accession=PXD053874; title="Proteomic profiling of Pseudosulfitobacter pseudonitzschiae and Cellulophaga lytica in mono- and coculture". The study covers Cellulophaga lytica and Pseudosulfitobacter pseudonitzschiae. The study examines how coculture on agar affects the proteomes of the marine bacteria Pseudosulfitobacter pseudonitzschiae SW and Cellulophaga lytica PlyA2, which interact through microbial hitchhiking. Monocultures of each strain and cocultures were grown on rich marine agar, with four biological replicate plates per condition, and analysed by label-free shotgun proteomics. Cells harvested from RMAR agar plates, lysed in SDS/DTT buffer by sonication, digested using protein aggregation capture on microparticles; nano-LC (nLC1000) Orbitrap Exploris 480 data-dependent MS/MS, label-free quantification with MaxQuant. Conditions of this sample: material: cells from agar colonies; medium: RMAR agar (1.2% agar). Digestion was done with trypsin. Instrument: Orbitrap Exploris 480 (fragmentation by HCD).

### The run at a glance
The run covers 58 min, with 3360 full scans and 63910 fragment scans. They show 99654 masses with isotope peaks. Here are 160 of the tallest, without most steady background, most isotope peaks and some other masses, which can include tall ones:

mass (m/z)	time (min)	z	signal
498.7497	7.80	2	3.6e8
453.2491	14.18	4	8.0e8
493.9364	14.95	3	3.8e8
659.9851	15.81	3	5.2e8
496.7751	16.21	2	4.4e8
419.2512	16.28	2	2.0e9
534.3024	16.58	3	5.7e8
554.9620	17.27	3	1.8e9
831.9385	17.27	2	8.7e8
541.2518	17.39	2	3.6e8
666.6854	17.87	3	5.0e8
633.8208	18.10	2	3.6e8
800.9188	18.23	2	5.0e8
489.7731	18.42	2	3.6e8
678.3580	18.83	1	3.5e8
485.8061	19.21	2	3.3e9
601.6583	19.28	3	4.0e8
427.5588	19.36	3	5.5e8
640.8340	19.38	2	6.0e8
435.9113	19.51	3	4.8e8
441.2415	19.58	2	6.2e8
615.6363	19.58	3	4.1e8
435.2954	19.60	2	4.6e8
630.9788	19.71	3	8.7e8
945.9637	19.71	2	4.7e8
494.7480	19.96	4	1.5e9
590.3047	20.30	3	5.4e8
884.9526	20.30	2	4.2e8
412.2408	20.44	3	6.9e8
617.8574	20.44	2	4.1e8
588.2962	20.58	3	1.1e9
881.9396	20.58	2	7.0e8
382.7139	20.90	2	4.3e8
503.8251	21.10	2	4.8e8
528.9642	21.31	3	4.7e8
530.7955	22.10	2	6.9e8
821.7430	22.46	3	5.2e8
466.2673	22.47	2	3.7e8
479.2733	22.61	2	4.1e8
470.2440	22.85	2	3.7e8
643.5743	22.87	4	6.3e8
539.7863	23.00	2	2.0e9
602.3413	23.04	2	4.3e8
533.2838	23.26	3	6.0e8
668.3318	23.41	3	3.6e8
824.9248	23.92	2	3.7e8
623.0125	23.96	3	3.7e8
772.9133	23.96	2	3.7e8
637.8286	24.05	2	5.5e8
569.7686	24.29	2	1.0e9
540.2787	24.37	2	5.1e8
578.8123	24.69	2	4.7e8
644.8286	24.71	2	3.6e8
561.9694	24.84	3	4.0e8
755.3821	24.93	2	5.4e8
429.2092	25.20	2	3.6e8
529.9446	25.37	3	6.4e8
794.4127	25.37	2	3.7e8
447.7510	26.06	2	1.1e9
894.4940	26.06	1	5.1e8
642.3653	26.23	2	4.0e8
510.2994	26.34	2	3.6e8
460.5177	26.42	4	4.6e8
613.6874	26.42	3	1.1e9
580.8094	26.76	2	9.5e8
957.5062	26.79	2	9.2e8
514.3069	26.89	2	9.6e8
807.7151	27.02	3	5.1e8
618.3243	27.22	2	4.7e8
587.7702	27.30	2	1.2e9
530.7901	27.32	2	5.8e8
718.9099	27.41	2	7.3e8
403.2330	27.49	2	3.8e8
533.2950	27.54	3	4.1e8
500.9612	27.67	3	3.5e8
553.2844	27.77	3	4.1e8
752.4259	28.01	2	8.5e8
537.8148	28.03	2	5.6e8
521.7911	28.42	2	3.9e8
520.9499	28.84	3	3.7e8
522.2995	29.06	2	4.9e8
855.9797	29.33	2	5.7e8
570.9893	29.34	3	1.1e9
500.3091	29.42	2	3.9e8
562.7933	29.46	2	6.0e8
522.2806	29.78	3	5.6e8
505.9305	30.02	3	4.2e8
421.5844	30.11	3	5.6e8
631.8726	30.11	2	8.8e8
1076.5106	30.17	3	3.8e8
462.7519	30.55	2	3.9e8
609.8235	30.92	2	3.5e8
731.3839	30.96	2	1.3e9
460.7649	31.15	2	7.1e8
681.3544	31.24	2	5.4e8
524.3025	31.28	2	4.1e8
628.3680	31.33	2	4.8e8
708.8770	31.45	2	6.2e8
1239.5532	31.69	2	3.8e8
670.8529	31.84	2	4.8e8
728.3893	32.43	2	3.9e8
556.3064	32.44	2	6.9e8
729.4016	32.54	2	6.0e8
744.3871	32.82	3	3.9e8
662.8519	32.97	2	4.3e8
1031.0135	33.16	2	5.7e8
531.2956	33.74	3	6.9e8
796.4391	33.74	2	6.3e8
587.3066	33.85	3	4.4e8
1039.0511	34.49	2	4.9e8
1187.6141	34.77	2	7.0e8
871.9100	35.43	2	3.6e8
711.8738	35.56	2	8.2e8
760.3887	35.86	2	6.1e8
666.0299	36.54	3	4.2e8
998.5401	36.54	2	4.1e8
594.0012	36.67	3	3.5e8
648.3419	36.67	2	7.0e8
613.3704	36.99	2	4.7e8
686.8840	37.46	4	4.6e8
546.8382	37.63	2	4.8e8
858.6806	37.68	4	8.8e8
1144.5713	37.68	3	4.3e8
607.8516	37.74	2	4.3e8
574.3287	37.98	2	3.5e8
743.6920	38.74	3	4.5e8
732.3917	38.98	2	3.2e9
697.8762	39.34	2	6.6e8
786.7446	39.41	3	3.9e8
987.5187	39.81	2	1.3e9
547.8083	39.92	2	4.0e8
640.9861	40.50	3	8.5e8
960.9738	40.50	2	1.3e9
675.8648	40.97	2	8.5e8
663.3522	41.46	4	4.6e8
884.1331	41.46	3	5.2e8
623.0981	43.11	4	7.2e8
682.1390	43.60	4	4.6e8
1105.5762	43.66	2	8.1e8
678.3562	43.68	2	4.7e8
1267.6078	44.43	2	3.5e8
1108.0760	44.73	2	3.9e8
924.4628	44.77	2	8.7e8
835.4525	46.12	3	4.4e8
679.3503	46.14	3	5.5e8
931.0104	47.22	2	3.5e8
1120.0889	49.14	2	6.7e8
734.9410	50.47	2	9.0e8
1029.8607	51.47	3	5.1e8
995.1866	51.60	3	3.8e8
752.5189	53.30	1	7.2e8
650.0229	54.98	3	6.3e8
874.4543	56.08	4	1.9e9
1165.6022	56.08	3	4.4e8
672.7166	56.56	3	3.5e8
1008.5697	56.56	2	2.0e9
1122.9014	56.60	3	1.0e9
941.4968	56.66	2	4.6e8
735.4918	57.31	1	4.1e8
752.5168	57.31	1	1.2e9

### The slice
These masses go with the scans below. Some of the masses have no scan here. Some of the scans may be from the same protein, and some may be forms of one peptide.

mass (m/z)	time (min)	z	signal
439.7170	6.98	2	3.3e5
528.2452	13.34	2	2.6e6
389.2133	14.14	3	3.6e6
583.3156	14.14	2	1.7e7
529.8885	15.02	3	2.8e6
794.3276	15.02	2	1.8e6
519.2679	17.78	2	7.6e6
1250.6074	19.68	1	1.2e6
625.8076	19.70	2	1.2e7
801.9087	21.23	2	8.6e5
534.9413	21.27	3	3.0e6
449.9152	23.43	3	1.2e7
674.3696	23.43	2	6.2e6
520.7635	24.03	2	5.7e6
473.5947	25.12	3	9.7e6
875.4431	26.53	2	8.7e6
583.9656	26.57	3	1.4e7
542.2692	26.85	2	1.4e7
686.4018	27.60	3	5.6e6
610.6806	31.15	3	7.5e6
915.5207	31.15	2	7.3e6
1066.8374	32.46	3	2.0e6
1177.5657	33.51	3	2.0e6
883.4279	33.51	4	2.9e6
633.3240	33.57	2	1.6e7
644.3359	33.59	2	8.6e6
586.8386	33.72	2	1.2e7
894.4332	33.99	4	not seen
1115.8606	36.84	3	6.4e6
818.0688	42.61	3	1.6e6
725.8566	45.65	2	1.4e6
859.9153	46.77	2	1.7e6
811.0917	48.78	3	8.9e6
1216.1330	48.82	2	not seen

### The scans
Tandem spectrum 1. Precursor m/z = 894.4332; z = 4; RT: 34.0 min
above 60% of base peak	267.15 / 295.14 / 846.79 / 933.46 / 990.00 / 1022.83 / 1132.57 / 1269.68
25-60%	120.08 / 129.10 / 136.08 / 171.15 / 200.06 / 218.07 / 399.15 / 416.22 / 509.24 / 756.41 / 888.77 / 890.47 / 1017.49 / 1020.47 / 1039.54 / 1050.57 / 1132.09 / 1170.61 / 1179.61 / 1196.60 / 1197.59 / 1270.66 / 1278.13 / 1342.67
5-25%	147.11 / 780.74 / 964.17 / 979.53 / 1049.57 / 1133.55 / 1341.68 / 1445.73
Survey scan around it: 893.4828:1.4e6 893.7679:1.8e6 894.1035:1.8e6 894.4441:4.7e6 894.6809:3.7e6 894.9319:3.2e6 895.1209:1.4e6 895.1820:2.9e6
Putative peptide: FFVDPGEDIYEGQVIGENSRGDDMTVNITKTK (very likely, 90%)
Explained peaks: 147.11 y1 | 933.46 y17++ | 990.00 y18++ | 1039.54 y19++ | 1132.09 y21++ | 1196.60 y22++ | 1278.13 y23++ | 1022.83 y28+++ | 295.14 b2 | 509.24 b4 | 1020.47 b9 | 129.10 y1-H2O | 267.15 a2 | 399.15 internal-DPGE | 120.08 immonium F | 136.08 immonium Y

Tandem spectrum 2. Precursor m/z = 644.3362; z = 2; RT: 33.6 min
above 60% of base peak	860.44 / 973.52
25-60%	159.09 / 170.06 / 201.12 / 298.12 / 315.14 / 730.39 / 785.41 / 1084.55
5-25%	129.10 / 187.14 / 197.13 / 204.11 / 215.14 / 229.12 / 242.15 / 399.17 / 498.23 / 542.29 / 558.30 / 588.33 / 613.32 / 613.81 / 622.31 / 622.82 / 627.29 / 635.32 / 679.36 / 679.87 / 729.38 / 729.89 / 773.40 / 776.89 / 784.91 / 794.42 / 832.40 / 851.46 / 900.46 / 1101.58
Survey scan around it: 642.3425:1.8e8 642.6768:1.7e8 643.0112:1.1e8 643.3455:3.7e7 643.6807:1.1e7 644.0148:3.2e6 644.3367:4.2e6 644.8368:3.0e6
Putative peptide: WQISGQGWIGR (near certain, 99%)
Explained peaks: 588.33 y5 | 773.40 y7 | 860.44 y8 | 973.52 y9 | 1101.58 y10 | 315.14 b2 | 1084.55 y10-NH3 | 542.29 y10-H2O++ | 298.12 b2-NH3 | 498.23 b4-NH3 | 635.32 precursor-H2O++ | 201.12 internal-IS | 242.15 internal-QI | 159.09 immonium W

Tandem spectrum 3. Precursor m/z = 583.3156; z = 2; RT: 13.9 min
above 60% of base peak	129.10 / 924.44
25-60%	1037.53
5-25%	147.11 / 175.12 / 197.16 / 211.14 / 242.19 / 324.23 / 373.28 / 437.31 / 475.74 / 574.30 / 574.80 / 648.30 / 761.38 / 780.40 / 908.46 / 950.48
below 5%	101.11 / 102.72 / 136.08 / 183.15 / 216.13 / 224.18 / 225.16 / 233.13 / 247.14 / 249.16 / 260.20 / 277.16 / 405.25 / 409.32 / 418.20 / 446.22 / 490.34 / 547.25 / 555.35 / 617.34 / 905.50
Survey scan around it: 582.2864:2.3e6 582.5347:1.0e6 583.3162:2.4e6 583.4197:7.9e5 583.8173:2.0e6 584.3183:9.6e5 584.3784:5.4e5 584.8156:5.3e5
Putative peptide: KIYLTENER (near certain, 99%)
Explained peaks: 175.12 y1 | 418.20 y3 | 547.25 y4 | 648.30 y5 | 761.38 y6 | 924.44 y7 | 1037.53 y8 | 242.19 b2 | 405.25 b3 | 224.18 b2-H2O | 225.16 b2-NH3 | 101.11 a1 | 574.80 precursor-NH3++ | 249.16 internal-IY-CO | 277.16 internal-IY | 136.08 immonium Y

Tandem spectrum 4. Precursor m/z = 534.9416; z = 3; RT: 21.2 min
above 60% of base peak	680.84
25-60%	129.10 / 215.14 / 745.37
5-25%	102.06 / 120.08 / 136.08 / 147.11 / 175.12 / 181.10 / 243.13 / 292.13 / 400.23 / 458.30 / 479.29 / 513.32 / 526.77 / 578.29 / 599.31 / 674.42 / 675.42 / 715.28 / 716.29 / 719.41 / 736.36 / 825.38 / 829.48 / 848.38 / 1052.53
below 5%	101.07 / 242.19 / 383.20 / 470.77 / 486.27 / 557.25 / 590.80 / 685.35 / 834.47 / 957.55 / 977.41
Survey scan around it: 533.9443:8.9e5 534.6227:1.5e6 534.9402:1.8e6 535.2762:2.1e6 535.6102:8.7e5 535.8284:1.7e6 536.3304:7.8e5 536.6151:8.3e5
Putative peptide: LEYQPMRGDIPQR (near certain, 99%)
Explained peaks: 175.12 y1 | 400.23 y3 | 513.32 y4 | 599.31 y10++ | 680.84 y11++ | 745.37 y12++ | 243.13 b2 | 383.20 y3-NH3 | 1052.53 y9-NH3 | 526.77 y9-NH3++ | 590.80 y10-NH3++ | 736.36 y12-H2O++ | 215.14 a2 | 292.13 internal-YQ | 101.07 immonium Q | 102.06 immonium E | 136.08 immonium Y

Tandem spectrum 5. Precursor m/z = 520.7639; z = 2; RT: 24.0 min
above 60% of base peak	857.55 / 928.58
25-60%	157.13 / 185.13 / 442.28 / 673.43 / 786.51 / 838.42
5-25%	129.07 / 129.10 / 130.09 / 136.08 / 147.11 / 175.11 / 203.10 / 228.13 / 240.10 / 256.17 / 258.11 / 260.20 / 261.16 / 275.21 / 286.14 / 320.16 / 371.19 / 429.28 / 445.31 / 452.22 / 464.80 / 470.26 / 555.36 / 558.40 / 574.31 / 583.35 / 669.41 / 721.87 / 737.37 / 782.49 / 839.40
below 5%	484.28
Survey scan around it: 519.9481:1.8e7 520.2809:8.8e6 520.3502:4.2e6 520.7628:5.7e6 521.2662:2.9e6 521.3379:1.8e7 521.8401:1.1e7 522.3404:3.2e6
Putative peptide: TTTYNWVR (very likely, 90%)
Explained peaks: 574.31 y4 | 737.37 y5 | 838.42 y6 | 203.10 b2 | 286.14 b3-H2O | 175.11 a2 | 136.08 immonium Y
Further peaks fit a co-eluting peptide: IAALDIGIKK/2 at m/z 521.34, with 147.11 y1 | 185.13 b2 | 256.17 b3 | 275.21 y2 | 445.31 y4 | 484.28 b5 | 558.40 y5 | 673.43 y6 | 786.51 y7 | 857.55 y8 | 928.58 y9

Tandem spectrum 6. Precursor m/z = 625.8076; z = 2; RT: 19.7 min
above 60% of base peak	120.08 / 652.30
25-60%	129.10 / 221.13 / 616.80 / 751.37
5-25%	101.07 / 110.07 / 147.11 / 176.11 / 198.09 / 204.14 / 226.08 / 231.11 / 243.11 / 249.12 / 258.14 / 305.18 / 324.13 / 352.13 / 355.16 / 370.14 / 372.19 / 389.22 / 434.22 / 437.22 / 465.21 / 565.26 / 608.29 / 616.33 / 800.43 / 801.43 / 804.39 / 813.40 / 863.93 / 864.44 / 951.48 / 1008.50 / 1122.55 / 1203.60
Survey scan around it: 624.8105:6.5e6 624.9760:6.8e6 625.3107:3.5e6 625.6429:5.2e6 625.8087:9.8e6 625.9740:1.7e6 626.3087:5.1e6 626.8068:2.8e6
Putative peptide: QNGSLVSMETGK (near certain, 99%)
Explained peaks: 147.11 y1 | 204.14 y2 | 305.18 y3 | 434.22 y4 | 565.26 y5 | 652.30 y6 | 751.37 y7 | 864.44 y8 | 951.48 y9 | 1008.50 y10 | 1122.55 y11 | 243.11 b2 | 129.10 y1-H2O | 226.08 b2-NH3 | 370.14 b4-NH3 | 101.07 a1 | 616.80 precursor-H2O++ | 258.14 internal-GSL | 372.19 internal-NGSL

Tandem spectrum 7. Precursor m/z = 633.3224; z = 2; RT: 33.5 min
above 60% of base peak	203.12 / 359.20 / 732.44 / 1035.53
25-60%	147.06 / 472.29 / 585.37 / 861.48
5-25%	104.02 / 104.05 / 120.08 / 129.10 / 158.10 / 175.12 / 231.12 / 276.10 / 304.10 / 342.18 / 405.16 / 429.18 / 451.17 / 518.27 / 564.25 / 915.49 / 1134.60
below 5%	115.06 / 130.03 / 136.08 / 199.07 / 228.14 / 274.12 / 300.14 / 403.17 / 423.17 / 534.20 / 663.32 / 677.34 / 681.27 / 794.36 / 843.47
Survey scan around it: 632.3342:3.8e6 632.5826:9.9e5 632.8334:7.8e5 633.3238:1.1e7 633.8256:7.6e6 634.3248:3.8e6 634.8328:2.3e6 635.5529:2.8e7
Putative peptide: MVC[+71.0371]EFLIPSR (very likely, 90%)
Explained peaks: 175.12 y1 | 359.20 y3 | 472.29 y4 | 585.37 y5 | 732.44 y6 | 861.48 y7 | 1035.53 y8 | 518.27 y8++ | 1134.60 y9 | 231.12 b2 | 405.16 b3 | 534.20 b4 | 681.27 b5 | 794.36 b6 | 342.18 y3-NH3 | 843.47 y7-H2O | 203.12 a2 | 274.12 internal-VC[+71.0371] | 276.10 internal-C[+71.0371]E-CO | 304.10 internal-C[+71.0371]E | 403.17 internal-VC[+71.0371]E | 451.17 internal-C[+71.0371]EF | 564.25 internal-C[+71.0371]EFL | 104.05 immonium M | 120.08 immonium F

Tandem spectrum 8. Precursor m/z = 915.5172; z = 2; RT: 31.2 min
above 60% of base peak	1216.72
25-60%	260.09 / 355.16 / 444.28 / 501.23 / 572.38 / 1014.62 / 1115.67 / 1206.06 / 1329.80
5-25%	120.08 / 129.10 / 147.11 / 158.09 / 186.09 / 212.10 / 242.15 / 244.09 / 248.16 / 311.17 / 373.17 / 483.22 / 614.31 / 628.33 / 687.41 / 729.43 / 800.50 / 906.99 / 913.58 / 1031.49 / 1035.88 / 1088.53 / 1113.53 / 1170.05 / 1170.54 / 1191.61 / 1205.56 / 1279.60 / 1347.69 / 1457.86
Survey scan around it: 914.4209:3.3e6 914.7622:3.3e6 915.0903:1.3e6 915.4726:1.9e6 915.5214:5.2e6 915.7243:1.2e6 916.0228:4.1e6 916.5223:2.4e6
Putative peptide: DGSLQITTTLLDKPVTK (near certain, 99%)
Explained peaks: 147.11 y1 | 248.16 y2 | 444.28 y4 | 572.38 y5 | 687.41 y6 | 913.58 y8 | 1014.62 y9 | 1115.67 y10 | 1216.72 y11 | 1329.80 y12 | 1457.86 y13 | 729.43 y13++ | 260.09 b3 | 373.17 b4 | 501.23 b5 | 614.31 b6 | 129.10 y1-H2O | 355.16 b4-H2O | 483.22 b5-H2O | 906.99 precursor-NH3++ | 242.15 internal-LQ

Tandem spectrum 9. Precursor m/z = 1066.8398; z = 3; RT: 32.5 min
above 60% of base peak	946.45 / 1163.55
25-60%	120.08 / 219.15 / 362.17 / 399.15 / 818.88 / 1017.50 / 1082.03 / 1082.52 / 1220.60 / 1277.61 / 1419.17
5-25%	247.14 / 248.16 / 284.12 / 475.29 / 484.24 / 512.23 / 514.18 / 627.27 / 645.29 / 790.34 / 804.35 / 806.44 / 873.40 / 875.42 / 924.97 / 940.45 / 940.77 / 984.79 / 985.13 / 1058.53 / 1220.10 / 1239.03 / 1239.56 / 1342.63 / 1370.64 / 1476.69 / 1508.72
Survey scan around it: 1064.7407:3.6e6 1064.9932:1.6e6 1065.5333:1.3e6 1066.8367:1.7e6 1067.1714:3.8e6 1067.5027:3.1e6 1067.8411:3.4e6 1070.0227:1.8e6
Putative peptide: FVDPGEDIYEGQVIGENSRGDDMTVNITK (near certain, 99%)
Explained peaks: 248.16 y2 | 475.29 y4 | 806.44 y7 | 818.88 y15++ | 875.42 y16++ | 924.97 y17++ | 1017.50 y19++ | 1082.03 y20++ | 1163.55 y21++ | 1220.10 y22++ | 1277.61 y23++ | 1370.64 y25++ | 1419.17 y26++ | 946.45 y26+++ | 1476.69 y27++ | 984.79 y27+++ | 247.14 b2 | 362.17 b3 | 645.29 b6 | 873.40 b8 | 219.15 a2 | 284.12 internal-PGE | 399.15 internal-DPGE | 512.23 internal-PGEDI | 120.08 immonium F | 1220.60 y22++ iso1

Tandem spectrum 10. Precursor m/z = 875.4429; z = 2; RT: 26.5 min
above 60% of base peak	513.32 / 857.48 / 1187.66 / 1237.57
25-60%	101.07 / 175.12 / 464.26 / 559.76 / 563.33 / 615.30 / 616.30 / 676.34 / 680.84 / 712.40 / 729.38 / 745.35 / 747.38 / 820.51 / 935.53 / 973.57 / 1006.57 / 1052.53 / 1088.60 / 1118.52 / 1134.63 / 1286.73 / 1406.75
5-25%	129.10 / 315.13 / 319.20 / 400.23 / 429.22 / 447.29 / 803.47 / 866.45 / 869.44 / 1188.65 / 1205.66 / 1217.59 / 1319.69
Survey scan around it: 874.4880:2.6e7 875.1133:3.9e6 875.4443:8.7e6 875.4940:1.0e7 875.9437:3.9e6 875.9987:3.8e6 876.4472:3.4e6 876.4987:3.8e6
Compared with scan 4, the neutral mass is about 147.07 Da heavier. The peaks in common include scan 4's y1, y3, y4 and y11++.
Putative peptide: FLEYQPMRGDIPQR (very likely, 90%)
Explained peaks: 175.12 y1 | 400.23 y3 | 513.32 y4 | 680.84 y11++ | 1237.57 b10 | 1052.53 y9-NH3 | 101.07 immonium Q
Further peaks fit a co-eluting peptide: VVQHVVDGLGLTNVTAK/2 at m/z 875.49, with 319.20 y3 | 464.26 b4 | 563.33 b5 | 803.47 y8 | 973.57 y10 | 1088.60 y11 | 1187.66 y12 | 1286.73 y13

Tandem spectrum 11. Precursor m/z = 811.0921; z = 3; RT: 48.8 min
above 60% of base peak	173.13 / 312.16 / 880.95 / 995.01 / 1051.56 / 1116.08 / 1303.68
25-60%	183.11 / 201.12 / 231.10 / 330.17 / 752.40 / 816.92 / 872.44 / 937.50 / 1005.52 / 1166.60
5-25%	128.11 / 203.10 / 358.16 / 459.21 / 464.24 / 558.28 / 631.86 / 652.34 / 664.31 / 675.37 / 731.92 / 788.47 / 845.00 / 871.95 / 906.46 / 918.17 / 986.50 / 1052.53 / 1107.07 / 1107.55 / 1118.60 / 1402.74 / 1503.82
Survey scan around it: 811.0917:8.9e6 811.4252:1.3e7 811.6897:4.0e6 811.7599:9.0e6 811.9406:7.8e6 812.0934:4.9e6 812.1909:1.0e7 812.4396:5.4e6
Putative peptide: VTELDIQETVGQIVNKAEWMK (near certain, 99%)
Explained peaks: 464.24 y3 | 664.31 y5 | 906.46 y7 | 1005.52 y8 | 1118.60 y9 | 1303.68 y11 | 652.34 y11++ | 1402.74 y12 | 1503.82 y13 | 752.40 y13++ | 816.92 y14++ | 880.95 y15++ | 937.50 y16++ | 995.01 y17++ | 1051.56 y18++ | 1116.08 y19++ | 1166.60 y20++ | 201.12 b2 | 330.17 b3 | 558.28 b5 | 871.95 y15-H2O++ | 872.44 y15-NH3++ | 986.50 y17-NH3++ | 1107.07 y19-H2O++ | 1107.55 y19-NH3++ | 183.11 b2-H2O | 312.16 b3-H2O | 173.13 a2 | 203.10 internal-TE-CO | 231.10 internal-TE | 358.16 internal-ELD | 459.21 internal-TELD

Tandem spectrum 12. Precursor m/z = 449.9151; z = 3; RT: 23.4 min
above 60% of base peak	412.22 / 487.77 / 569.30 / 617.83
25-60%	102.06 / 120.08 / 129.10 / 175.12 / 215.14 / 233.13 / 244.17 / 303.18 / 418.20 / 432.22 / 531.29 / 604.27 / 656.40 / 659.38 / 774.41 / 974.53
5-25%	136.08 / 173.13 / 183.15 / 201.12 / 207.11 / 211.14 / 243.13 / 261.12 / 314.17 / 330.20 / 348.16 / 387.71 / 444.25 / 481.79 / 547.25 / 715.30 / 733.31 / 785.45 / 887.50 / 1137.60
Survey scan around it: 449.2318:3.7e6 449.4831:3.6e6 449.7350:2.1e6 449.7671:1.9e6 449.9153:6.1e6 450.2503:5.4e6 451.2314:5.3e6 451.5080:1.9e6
Putative peptide: IPYSIDKLQDR (near certain, 99%)
Explained peaks: 175.12 y1 | 418.20 y3 | 531.29 y4 | 659.38 y5 | 330.20 y5++ | 774.41 y6 | 387.71 y6++ | 887.50 y7 | 444.25 y7++ | 974.53 y8 | 487.77 y8++ | 1137.60 y9 | 569.30 y9++ | 617.83 y10++ | 412.22 y10+++ | 211.14 b2 | 183.15 a2 | 173.13 internal-SI-CO | 201.12 internal-SI | 233.13 internal-PY-CO | 261.12 internal-PY | 348.16 internal-PYS | 136.08 immonium Y

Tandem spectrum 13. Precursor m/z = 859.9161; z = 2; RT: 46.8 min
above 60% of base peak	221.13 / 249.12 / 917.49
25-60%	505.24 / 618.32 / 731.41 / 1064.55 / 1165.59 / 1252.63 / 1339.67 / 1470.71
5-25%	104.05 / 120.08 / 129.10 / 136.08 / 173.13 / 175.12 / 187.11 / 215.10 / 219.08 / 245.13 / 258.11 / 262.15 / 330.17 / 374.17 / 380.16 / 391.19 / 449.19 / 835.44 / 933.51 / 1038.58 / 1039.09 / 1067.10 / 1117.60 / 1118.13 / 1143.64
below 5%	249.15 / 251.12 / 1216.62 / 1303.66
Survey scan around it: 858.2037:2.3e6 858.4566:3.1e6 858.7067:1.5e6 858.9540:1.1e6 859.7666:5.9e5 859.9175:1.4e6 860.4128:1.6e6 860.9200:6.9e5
Putative peptide: TFMSSTFWLINESR (near certain, 99%)
Explained peaks: 175.12 y1 | 262.15 y2 | 391.19 y3 | 505.24 y4 | 618.32 y5 | 731.41 y6 | 917.49 y7 | 1064.55 y8 | 1165.59 y9 | 1252.63 y10 | 1339.67 y11 | 1470.71 y12 | 249.12 b2 | 380.16 b3 | 449.19 b4-H2O | 221.13 a2 | 219.08 internal-MS | 104.05 immonium M | 120.08 immonium F

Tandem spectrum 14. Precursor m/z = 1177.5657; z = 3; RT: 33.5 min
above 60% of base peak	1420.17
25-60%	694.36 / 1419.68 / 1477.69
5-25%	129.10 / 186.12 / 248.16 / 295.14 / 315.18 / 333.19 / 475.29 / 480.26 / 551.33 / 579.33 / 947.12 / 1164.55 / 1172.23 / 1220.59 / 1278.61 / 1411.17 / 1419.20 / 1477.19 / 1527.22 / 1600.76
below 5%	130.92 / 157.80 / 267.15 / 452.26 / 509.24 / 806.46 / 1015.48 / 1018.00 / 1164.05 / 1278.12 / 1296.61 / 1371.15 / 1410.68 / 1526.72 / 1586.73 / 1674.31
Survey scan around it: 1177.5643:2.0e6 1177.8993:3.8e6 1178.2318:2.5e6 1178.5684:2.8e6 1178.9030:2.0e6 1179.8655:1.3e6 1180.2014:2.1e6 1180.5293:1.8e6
Against scan 9, the neutral mass is about 332.18 Da heavier. The peaks in common include scan 9's y2, y4 and y7. Moved by the same mass: scan 9's b2 to 579.33 (b5 here), b3 to 694.36 (b6 here).
Putative peptide: GKFFVDPGEDIYEGQVIGENSRGDDMTVNITK (very likely, 90%)
Explained peaks: 248.16 y2 | 475.29 y4 | 806.46 y7 | 186.12 b2 | 333.19 b3 | 480.26 b4 | 579.33 b5 | 694.36 b6 | 129.10 y1-H2O | 315.18 b3-H2O | 1296.61 b24-H2O++ | 452.26 a4 | 551.33 a5 | 509.24 internal-FFVD

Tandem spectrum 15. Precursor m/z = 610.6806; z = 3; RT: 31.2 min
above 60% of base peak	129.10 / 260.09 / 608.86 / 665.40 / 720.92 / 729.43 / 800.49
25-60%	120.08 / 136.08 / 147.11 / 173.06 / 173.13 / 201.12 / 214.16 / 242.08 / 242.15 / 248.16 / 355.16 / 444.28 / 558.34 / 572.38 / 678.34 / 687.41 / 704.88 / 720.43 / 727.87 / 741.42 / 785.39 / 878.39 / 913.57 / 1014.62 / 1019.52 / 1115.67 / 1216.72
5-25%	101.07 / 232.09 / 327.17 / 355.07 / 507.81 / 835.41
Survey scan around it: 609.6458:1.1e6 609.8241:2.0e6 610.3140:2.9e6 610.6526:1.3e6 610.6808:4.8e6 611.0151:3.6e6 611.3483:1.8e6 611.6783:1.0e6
The same neutral mass as scan 8, in a different charge state and at about the same time. Recurring here: scan 8's y4, y5, y6, y8, y9, y10, y11 and y13++.
Putative peptide: DGSLQITTTLLDKPVTK (near certain, 99%)
Explained peaks: 147.11 y1 | 248.16 y2 | 444.28 y4 | 572.38 y5 | 687.41 y6 | 800.49 y7 | 913.57 y8 | 1014.62 y9 | 507.81 y9++ | 1115.67 y10 | 558.34 y10++ | 1216.72 y11 | 608.86 y11++ | 665.40 y12++ | 729.43 y13++ | 173.06 b2 | 260.09 b3 | 129.10 y1-H2O | 720.43 y13-H2O++ | 720.92 y13-NH3++ | 242.08 b3-H2O | 355.16 b4-H2O | 232.09 a3 | 173.13 internal-SL-CO | 201.12 internal-SL | 214.16 internal-LQ-CO | 242.15 internal-LQ | 101.07 immonium Q

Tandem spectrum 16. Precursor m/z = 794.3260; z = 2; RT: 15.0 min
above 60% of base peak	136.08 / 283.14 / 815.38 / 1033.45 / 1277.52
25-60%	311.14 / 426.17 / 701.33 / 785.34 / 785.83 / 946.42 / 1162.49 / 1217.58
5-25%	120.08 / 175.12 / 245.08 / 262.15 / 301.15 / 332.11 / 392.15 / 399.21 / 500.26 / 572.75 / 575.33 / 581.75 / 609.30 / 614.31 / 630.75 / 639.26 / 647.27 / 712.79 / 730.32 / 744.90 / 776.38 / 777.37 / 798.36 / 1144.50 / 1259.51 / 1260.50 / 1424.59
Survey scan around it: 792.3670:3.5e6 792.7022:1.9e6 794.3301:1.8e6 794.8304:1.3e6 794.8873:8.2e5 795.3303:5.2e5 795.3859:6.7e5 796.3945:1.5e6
Putative peptide: YFDESMNSNTHSR (very likely, 90%)
Explained peaks: 175.12 y1 | 262.15 y2 | 399.21 y3 | 500.26 y4 | 614.31 y5 | 701.33 y6 | 815.38 y7 | 946.42 y8 | 1033.45 y9 | 1162.49 y10 | 581.75 y10++ | 1277.52 y11 | 639.26 y11++ | 1424.59 y12 | 712.79 y12++ | 311.14 b2 | 426.17 b3 | 798.36 y7-NH3 | 1144.50 y10-H2O | 572.75 y10-H2O++ | 1259.51 y11-H2O | 1260.50 y11-NH3 | 630.75 y11-NH3++ | 283.14 a2 | 245.08 internal-DE | 332.11 internal-DES | 392.15 internal-FDE | 120.08 immonium F | 136.08 immonium Y

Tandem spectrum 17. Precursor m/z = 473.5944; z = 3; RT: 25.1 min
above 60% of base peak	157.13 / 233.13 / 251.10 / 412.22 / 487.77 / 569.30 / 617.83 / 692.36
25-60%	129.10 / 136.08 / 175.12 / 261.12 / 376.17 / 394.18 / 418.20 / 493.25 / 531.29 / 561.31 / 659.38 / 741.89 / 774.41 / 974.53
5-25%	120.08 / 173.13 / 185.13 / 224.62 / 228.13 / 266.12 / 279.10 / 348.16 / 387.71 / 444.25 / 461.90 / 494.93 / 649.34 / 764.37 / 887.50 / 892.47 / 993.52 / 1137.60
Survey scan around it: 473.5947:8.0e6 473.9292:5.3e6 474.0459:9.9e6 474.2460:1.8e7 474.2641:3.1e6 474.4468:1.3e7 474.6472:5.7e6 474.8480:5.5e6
Against scan 12, the neutral mass is about 71.04 Da heavier. Recurring here: scan 12's y7, y7++, y8, y8++, y9, y9++, y10++ and y10+++.
Putative peptide: AIPYSIDKLQDR (near certain, 99%)
Explained peaks: 175.12 y1 | 418.20 y3 | 531.29 y4 | 659.38 y5 | 774.41 y6 | 387.71 y6++ | 887.50 y7 | 444.25 y7++ | 974.53 y8 | 487.77 y8++ | 1137.60 y9 | 569.30 y9++ | 617.83 y10++ | 412.22 y10+++ | 185.13 b2 | 157.13 a2 | 233.13 internal-PY-CO | 251.10 internal-YS | 261.12 internal-PY | 348.16 internal-PYS | 136.08 immonium Y

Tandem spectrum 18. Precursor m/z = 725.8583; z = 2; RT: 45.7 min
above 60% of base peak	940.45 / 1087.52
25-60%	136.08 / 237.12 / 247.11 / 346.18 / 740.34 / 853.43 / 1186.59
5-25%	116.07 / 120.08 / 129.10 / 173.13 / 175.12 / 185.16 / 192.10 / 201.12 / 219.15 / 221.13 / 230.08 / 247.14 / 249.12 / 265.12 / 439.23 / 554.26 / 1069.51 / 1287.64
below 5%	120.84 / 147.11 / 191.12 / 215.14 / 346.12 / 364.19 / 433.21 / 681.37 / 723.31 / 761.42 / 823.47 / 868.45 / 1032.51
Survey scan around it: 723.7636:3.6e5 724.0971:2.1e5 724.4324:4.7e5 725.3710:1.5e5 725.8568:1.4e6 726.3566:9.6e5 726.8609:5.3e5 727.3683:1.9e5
Putative peptide: YTVFSLWDTYR (near certain, 99%)
Explained peaks: 175.12 y1 | 439.23 y3 | 554.26 y4 | 740.34 y5 | 853.43 y6 | 940.45 y7 | 1087.52 y8 | 1186.59 y9 | 1287.64 y10 | 265.12 b2 | 364.19 b3 | 723.31 y5-NH3 | 1069.51 y8-H2O | 247.11 b2-H2O | 346.18 b3-H2O | 237.12 a2 | 173.13 internal-TV-CO | 201.12 internal-TV | 219.15 internal-VF-CO | 247.14 internal-VF | 120.08 immonium F | 136.08 immonium Y

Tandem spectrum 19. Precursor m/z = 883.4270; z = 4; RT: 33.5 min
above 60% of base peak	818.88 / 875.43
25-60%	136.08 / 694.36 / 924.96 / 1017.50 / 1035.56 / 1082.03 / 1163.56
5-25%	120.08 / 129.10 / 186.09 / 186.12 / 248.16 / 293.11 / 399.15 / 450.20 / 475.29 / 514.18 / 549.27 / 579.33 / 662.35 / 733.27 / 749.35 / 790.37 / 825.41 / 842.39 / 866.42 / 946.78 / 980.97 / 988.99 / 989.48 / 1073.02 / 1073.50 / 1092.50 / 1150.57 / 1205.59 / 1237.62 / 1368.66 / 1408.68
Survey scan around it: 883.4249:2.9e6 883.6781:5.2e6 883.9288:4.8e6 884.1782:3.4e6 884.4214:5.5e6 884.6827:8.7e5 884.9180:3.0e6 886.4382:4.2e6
The same neutral mass as scan 14, in a different charge state and at about the same time. The peaks in common include scan 14's b2, b5, b6, y2 and y4.
Putative peptide: GKFFVDPGEDIYEGQVIGENSRGDDMTVNITK (very likely, 90%)
Explained peaks: 248.16 y2 | 475.29 y4 | 790.37 y14++ | 818.88 y15++ | 875.43 y16++ | 924.96 y17++ | 988.99 y18++ | 1017.50 y19++ | 1082.03 y20++ | 1163.56 y21++ | 186.12 b2 | 579.33 b5 | 694.36 b6 | 1092.50 b10 | 1205.59 b11 | 1368.66 b12 | 749.35 b13++ | 129.10 y1-H2O | 866.42 y16-H2O++ | 1073.02 y20-H2O++ | 1073.50 y20-NH3++ | 293.11 internal-YE | 399.15 internal-DPGE | 120.08 immonium F | 136.08 immonium Y
Further peaks fit a co-eluting peptide: GAGSSGNSDPLYIVDGMK/2 at m/z 884.42, with 186.09 b3 | 450.20 y4 | 549.27 y5 | 662.35 y6 | 825.41 y7 | 1035.56 y9 | 1237.62 y11 | 1408.68 y13

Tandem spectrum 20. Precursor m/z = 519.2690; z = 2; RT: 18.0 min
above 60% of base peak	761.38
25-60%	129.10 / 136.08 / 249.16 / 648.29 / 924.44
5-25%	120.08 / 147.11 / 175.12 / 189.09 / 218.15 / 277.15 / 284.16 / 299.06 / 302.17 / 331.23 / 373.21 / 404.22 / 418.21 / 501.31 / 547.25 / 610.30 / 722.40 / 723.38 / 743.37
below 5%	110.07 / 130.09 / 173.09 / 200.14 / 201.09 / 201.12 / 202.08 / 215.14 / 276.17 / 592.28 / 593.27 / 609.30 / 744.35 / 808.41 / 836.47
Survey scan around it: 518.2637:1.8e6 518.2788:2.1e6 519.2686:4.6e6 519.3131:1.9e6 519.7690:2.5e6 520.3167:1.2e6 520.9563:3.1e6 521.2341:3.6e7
Against scan 3, this peptide measures about 128.09 Da lighter. The peaks in common include that scan's y1, y3, y4, y5, y6 and y7. Moved by the same mass: that scan's b3 to 277.15 (b2 here).
Putative peptide: IYLTENER (near certain, 99%)
Explained peaks: 175.12 y1 | 418.21 y3 | 547.25 y4 | 648.29 y5 | 761.38 y6 | 924.44 y7 | 277.15 b2 | 743.37 y6-H2O | 744.35 y6-NH3 | 249.16 a2 | 215.14 internal-LT | 136.08 immonium Y

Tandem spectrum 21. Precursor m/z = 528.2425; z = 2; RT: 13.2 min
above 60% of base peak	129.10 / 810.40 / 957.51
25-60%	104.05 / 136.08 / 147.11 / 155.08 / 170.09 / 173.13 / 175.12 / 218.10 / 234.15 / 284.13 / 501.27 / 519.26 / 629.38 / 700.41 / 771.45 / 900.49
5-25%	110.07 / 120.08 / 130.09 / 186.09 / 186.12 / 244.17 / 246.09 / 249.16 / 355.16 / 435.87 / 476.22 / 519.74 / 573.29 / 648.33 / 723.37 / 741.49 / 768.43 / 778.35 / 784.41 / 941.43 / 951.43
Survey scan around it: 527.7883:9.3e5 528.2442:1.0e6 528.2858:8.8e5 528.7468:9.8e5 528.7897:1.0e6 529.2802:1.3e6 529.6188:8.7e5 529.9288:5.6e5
Putative peptide: NMSDEFKGK (very likely, 90%)
Explained peaks: 147.11 y1 | 723.37 y6 | 810.40 y7 | 941.43 y8 | 246.09 b2 | 129.10 y1-H2O | 130.09 y1-NH3 | 186.12 y2-H2O | 218.10 a2 | 104.05 immonium M | 120.08 immonium F

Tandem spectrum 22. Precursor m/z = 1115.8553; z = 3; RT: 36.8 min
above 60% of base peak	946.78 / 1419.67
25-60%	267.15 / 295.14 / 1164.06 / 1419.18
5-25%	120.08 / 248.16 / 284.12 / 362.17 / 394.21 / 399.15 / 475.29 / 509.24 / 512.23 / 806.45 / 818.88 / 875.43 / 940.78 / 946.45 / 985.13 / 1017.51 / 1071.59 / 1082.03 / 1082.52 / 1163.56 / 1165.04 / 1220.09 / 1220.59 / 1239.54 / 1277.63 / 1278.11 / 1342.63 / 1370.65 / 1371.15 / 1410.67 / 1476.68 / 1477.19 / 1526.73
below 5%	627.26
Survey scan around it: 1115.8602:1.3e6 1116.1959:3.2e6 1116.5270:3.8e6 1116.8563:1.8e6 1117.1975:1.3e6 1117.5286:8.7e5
Compared with scan 9, this peptide measures about 147.05 Da heavier. Recurring here: that scan's y19++, y20++, y21++, y22++, y23++, y25++, y26++ and y27++.
Putative peptide: FFVDPGEDIYEGQVIGENSRGDDMTVNITK (very likely, 90%)
Explained peaks: 248.16 y2 | 475.29 y4 | 806.45 y7 | 818.88 y15++ | 875.43 y16++ | 1017.51 y19++ | 1082.03 y20++ | 1163.56 y21++ | 1220.09 y22++ | 1277.63 y23++ | 1370.65 y25++ | 1419.18 y26++ | 1476.68 y27++ | 295.14 b2 | 394.21 b3 | 509.24 b4 | 1410.67 y26-NH3++ | 267.15 a2 | 284.12 internal-PGE | 362.17 internal-FVD | 399.15 internal-DPGE | 512.23 internal-PGEDI | 120.08 immonium F | 1082.52 y20++ iso1 | 1164.06 y21++ iso1 | 1220.59 y22++ iso1

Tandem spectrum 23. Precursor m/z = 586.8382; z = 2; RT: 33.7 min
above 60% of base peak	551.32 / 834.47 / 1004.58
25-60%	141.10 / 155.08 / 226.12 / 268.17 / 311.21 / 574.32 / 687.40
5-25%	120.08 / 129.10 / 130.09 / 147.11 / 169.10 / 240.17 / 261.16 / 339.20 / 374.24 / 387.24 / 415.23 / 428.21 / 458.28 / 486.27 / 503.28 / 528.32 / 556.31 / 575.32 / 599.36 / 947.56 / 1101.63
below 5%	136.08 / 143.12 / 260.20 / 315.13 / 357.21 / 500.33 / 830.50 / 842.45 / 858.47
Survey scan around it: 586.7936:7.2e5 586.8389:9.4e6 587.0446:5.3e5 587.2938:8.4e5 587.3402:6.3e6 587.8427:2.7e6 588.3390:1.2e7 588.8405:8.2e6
Putative peptide: APGLFLAENIK (near certain, 99%)
Explained peaks: 147.11 y1 | 260.20 y2 | 374.24 y3 | 503.28 y4 | 574.32 y5 | 687.40 y6 | 834.47 y7 | 947.56 y8 | 1004.58 y9 | 1101.63 y10 | 551.32 y10++ | 169.10 b2 | 226.12 b3 | 339.20 b4 | 486.27 b5 | 599.36 b6 | 129.10 y1-H2O | 130.09 y1-NH3 | 357.21 y3-NH3 | 556.31 y5-H2O | 141.10 a2 | 311.21 a4 | 458.28 a5 | 155.08 internal-PG | 261.16 internal-LF | 268.17 internal-PGL | 315.13 internal-AEN | 415.23 internal-PGLF | 428.21 internal-LAEN | 528.32 internal-PGLFL | 120.08 immonium F

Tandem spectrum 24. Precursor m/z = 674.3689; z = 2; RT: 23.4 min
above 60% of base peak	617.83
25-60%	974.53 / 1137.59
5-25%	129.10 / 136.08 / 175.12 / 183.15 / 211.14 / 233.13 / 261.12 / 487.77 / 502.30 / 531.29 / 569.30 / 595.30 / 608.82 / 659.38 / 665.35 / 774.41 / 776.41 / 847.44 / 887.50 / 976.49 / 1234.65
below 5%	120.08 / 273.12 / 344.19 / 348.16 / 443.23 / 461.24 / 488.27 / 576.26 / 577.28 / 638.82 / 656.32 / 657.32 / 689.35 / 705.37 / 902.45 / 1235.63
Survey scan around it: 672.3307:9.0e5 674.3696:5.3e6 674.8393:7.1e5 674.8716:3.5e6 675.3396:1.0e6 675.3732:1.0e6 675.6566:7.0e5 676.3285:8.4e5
Same neutral mass as scan 12, in a different charge state and at about the same time. Shared peaks include scan 12's y5, y6, y7, y8, y8++, y9, y9++ and y10++.
Putative peptide: IPYSIDKLQDR (near certain, 99%)
Explained peaks: 175.12 y1 | 531.29 y4 | 659.38 y5 | 774.41 y6 | 887.50 y7 | 974.53 y8 | 487.77 y8++ | 1137.59 y9 | 569.30 y9++ | 1234.65 y10 | 617.83 y10++ | 211.14 b2 | 461.24 b4 | 689.35 b6 | 273.12 y2-NH3 | 608.82 y10-H2O++ | 443.23 b4-H2O | 183.15 a2 | 233.13 internal-PY-CO | 261.12 internal-PY | 348.16 internal-PYS | 576.26 internal-PYSID | 136.08 immonium Y

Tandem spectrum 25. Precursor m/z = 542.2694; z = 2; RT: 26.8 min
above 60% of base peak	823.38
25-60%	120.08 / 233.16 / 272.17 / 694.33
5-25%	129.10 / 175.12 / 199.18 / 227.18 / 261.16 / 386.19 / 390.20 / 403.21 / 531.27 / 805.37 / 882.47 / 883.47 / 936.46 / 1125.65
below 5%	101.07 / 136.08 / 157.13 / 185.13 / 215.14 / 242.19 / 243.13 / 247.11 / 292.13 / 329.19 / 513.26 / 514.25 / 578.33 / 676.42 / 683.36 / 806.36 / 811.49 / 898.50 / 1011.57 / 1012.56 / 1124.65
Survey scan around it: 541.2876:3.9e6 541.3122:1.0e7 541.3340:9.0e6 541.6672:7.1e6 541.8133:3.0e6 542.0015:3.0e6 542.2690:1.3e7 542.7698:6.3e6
Putative peptide: FLEYQPMR (near certain, 99%)
Explained peaks: 175.12 y1 | 403.21 y3 | 531.27 y4 | 694.33 y5 | 823.38 y6 | 936.46 y7 | 261.16 b2 | 390.20 b3 | 386.19 y3-NH3 | 513.26 y4-H2O | 514.25 y4-NH3 | 805.37 y6-H2O | 233.16 a2 | 215.14 internal-LE-CO | 243.13 internal-LE | 292.13 internal-YQ | 101.07 immonium Q | 120.08 immonium F | 136.08 immonium Y

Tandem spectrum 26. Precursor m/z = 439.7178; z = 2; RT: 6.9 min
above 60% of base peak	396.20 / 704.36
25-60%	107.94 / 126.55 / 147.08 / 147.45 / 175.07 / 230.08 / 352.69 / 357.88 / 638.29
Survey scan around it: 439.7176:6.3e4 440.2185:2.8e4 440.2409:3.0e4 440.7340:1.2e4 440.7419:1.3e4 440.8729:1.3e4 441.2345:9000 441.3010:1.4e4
Putative peptide: no reliable match

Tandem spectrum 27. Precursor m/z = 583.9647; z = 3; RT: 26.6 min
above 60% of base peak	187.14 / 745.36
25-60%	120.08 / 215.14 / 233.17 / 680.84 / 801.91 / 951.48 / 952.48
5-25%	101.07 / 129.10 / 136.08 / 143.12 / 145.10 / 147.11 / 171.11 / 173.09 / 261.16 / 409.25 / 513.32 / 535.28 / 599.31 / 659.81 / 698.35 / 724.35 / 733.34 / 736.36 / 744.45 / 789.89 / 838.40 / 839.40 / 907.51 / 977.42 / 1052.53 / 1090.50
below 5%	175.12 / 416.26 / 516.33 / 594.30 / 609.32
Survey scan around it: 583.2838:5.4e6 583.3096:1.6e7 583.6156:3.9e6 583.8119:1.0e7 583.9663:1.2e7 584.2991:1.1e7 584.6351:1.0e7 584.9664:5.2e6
The same neutral mass as scan 10, at another charge and at about the same time. The peaks in common include scan 10's y1, y4 and y11++.
Putative peptide: FLEYQPMRGDIPQR (near certain, 99%)
Explained peaks: 175.12 y1 | 513.32 y4 | 535.28 y9++ | 599.31 y10++ | 680.84 y11++ | 745.36 y12++ | 801.91 y13++ | 261.16 b2 | 724.35 b12++ | 1052.53 y9-NH3 | 736.36 y12-H2O++ | 233.17 a2 | 101.07 immonium Q | 120.08 immonium F | 136.08 immonium Y

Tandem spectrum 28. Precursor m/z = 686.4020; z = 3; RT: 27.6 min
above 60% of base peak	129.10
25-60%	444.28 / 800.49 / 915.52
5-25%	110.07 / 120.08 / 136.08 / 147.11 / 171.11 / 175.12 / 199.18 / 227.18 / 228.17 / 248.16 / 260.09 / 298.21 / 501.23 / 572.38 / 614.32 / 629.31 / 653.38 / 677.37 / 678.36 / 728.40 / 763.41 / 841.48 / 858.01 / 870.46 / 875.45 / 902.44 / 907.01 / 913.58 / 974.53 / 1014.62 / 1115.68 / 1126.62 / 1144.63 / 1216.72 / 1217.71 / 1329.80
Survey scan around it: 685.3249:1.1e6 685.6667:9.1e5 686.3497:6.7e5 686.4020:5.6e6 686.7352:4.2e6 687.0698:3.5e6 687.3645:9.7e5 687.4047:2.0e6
Relative to scan 15, this peptide measures about 227.16 Da heavier. Shared peaks include scan 15's y2, y4, y5, y7, y8, y9, y10 and y11.
Putative peptide: VKDGSLQITTTLLDKPVTK (near certain, 99%)
Explained peaks: 147.11 y1 | 248.16 y2 | 444.28 y4 | 572.38 y5 | 800.49 y7 | 913.58 y8 | 1014.62 y9 | 1115.68 y10 | 1216.72 y11 | 1329.80 y12 | 858.01 y16++ | 915.52 y17++ | 653.38 y18+++ | 228.17 b2 | 728.40 b7 | 841.48 b8 | 1144.63 b11 | 129.10 y1-H2O | 907.01 y17-NH3++ | 1126.62 b11-H2O | 199.18 internal-LL-CO | 227.18 internal-LL | 260.09 internal-DGS

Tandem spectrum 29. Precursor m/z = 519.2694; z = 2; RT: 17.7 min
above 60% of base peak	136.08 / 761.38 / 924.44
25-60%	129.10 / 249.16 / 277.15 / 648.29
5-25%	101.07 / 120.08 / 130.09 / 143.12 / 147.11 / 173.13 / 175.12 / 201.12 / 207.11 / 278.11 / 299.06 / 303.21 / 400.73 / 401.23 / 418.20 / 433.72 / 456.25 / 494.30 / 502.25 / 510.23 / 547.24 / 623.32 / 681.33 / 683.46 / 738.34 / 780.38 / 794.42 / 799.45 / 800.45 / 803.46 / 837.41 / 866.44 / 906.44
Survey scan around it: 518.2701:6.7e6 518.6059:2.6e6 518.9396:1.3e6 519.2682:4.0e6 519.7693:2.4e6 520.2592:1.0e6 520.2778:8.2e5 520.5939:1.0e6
Same precursor as scan 20 and at about the same time. Recurring here: scan 20's b2, y1, y3, y4, y5, y6 and y7.
Putative peptide: IYLTENER (near certain, 99%)
Explained peaks: 175.12 y1 | 418.20 y3 | 547.24 y4 | 648.29 y5 | 761.38 y6 | 924.44 y7 | 277.15 b2 | 906.44 y7-H2O | 249.16 a2 | 136.08 immonium Y

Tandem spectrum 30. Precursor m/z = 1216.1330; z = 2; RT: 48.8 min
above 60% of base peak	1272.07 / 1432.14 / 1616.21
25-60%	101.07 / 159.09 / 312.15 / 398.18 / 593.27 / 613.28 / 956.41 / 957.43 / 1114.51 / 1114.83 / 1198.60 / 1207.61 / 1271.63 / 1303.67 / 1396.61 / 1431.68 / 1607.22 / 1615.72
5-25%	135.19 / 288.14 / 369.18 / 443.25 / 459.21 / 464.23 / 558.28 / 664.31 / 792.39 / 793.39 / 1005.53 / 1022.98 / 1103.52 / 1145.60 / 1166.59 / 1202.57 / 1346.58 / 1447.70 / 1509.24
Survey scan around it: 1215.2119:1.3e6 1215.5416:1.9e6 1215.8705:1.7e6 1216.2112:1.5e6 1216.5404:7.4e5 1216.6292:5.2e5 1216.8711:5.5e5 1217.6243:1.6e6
The same neutral mass as scan 11, in a different charge state and at about the same time. Recurring here: scan 11's b5, y3, y5, y8, y11 and y20++.
Putative peptide: VTELDIQETVGQIVNKAEWMK (very likely, 90%)
Explained peaks: 464.23 y3 | 593.27 y4 | 664.31 y5 | 792.39 y6 | 1005.53 y8 | 1303.67 y11 | 1166.59 y20++ | 443.25 b4 | 558.28 b5 | 312.15 b3-H2O | 1207.61 precursor-NH3++ | 101.07 immonium Q | 159.09 immonium W

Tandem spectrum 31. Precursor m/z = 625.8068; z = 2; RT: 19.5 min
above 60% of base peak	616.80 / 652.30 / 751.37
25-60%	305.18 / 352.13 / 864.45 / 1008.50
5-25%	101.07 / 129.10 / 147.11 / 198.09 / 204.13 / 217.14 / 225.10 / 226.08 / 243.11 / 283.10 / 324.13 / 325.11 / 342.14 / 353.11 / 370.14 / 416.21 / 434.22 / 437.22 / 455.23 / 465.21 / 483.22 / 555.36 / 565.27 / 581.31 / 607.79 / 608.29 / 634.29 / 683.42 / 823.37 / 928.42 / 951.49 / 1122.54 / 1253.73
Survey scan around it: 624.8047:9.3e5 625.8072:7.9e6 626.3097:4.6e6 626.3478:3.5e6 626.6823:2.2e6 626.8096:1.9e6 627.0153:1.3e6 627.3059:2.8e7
Same precursor as scan 6 and at about the same time. Recurring here: that scan's y4, y5, y6, y7, y8, y9, y10 and y11.
Putative peptide: QNGSLVSMETGK (near certain, 99%)
Explained peaks: 147.11 y1 | 204.13 y2 | 305.18 y3 | 434.22 y4 | 565.27 y5 | 652.30 y6 | 751.37 y7 | 864.45 y8 | 951.49 y9 | 1008.50 y10 | 1122.54 y11 | 243.11 b2 | 129.10 y1-H2O | 416.21 y4-H2O | 634.29 y6-H2O | 225.10 b2-H2O | 226.08 b2-NH3 | 283.10 b3-NH3 | 370.14 b4-NH3 | 483.22 b5-NH3 | 581.31 b6-H2O | 928.42 b9-H2O | 101.07 a1 | 616.80 precursor-H2O++

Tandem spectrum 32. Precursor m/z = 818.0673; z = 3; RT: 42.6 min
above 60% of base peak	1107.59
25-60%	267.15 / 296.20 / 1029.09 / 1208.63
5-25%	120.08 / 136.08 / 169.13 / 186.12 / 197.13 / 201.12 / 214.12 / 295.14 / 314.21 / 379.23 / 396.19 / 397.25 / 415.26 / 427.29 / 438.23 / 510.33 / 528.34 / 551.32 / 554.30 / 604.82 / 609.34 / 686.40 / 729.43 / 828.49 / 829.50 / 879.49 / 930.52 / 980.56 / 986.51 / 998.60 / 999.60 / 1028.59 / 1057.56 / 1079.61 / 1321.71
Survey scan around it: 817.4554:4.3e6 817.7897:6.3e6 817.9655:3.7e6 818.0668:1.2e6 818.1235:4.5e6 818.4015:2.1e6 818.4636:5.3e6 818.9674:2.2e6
Putative peptide: NVGYIEGNAWQYAFMVPHDIK (toss-up, 60%); else other (toss-up, 40%)
Explained peaks: 609.34 y5 | 986.51 y8 | 1057.56 y9 | 214.12 b2 | 186.12 a2 | 120.08 immonium F | 136.08 immonium Y
Further peaks fit a co-eluting peptide: LSILTPMGTAVIGYAK/2 at m/z 817.96, with 201.12 b2 | 314.21 b3 | 427.29 b4 | 438.23 y4 | 528.34 b5 | 551.32 y5 | 879.49 y9 | 1107.59 y11 | 1208.63 y12 | 1321.71 y13

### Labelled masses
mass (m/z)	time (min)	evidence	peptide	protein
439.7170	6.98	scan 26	no label	-
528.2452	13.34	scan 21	NMSDEFKGK	Glycoside hydrolase family 16 (F0R9E9)
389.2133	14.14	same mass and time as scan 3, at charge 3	KIYLTENER	bipA
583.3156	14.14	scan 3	KIYLTENER	bipA
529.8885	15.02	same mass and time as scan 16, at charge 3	YFDESMNSNTHSR	Glycoside hydrolase family 16 (F0R9E9)
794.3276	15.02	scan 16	YFDESMNSNTHSR	Glycoside hydrolase family 16 (F0R9E9)
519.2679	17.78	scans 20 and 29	IYLTENER	bipA
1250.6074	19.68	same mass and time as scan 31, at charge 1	QNGSLVSMETGK	bipA
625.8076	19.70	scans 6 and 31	QNGSLVSMETGK	bipA
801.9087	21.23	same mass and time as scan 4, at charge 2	LEYQPMRGDIPQR	bipA
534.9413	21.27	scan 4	LEYQPMRGDIPQR	bipA
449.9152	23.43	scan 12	IPYSIDKLQDR	bipA
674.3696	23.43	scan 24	IPYSIDKLQDR	bipA
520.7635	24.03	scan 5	TTTYNWVR	Glycoside hydrolase family 16 (F0R9E9)
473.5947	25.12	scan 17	AIPYSIDKLQDR	bipA
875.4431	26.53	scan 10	FLEYQPMRGDIPQR	bipA
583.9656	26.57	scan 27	FLEYQPMRGDIPQR	bipA
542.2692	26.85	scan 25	FLEYQPMR	bipA
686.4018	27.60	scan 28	VKDGSLQITTTLLDKPVTK	Glycoside hydrolase family 16 (F0R9E9)
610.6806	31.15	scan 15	DGSLQITTTLLDKPVTK	Glycoside hydrolase family 16 (F0R9E9)
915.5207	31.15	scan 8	DGSLQITTTLLDKPVTK	Glycoside hydrolase family 16 (F0R9E9)
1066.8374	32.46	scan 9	FVDPGEDIYEGQVIGENSRGDDMTVNITK	bipA
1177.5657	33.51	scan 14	GKFFVDPGEDIYEGQVIGENSRGDDMTVNITK	bipA
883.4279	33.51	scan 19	GKFFVDPGEDIYEGQVIGENSRGDDMTVNITK	bipA
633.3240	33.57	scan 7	MVC[+71.0371]EFLIPSR	bipA
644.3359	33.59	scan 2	WQISGQGWIGR	Glycoside hydrolase family 16 (F0R9E9)
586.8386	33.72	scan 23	APGLFLAENIK	Glycoside hydrolase family 16 (F0R9E9)
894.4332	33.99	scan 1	FFVDPGEDIYEGQVIGENSRGDDMTVNITKTK	bipA
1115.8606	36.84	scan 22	FFVDPGEDIYEGQVIGENSRGDDMTVNITK	bipA
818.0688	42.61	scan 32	NVGYIEGNAWQYAFMVPHDIK (uncertain)	Alpha-1,2-mannosidase (F0RGV3), if the peptide is right
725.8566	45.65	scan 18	YTVFSLWDTYR	Alpha-1,2-mannosidase (F0RGV3)
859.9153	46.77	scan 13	TFMSSTFWLINESR	Glycoside hydrolase family 16 (F0R9E9)
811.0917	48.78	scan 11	VTELDIQETVGQIVNKAEWMK	Glycoside hydrolase family 16 (F0R9E9)
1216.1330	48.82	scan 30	VTELDIQETVGQIVNKAEWMK	Glycoside hydrolase family 16 (F0R9E9)

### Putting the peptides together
- Scans 1, 3, 4, 6, 7, 9, 10, 12, 14, 17, 19, 20, 22, 24, 25, 27, 29 and 31: 13 peptides of Large ribosomal subunit assembly factor BipA (bipA, F0RG99). These scans cover residues 434-443, 466-537 and 585-593 of its 599 residues.
- Scans 2, 5, 8, 11, 13, 15, 16, 21, 23, 28 and 30: 9 peptides of Glycoside hydrolase family 16 (Celly_0436, F0R9E9). These scans cover residues 49-57, 64-104, 136-149, 158-191 and 281-288 of its 296 residues.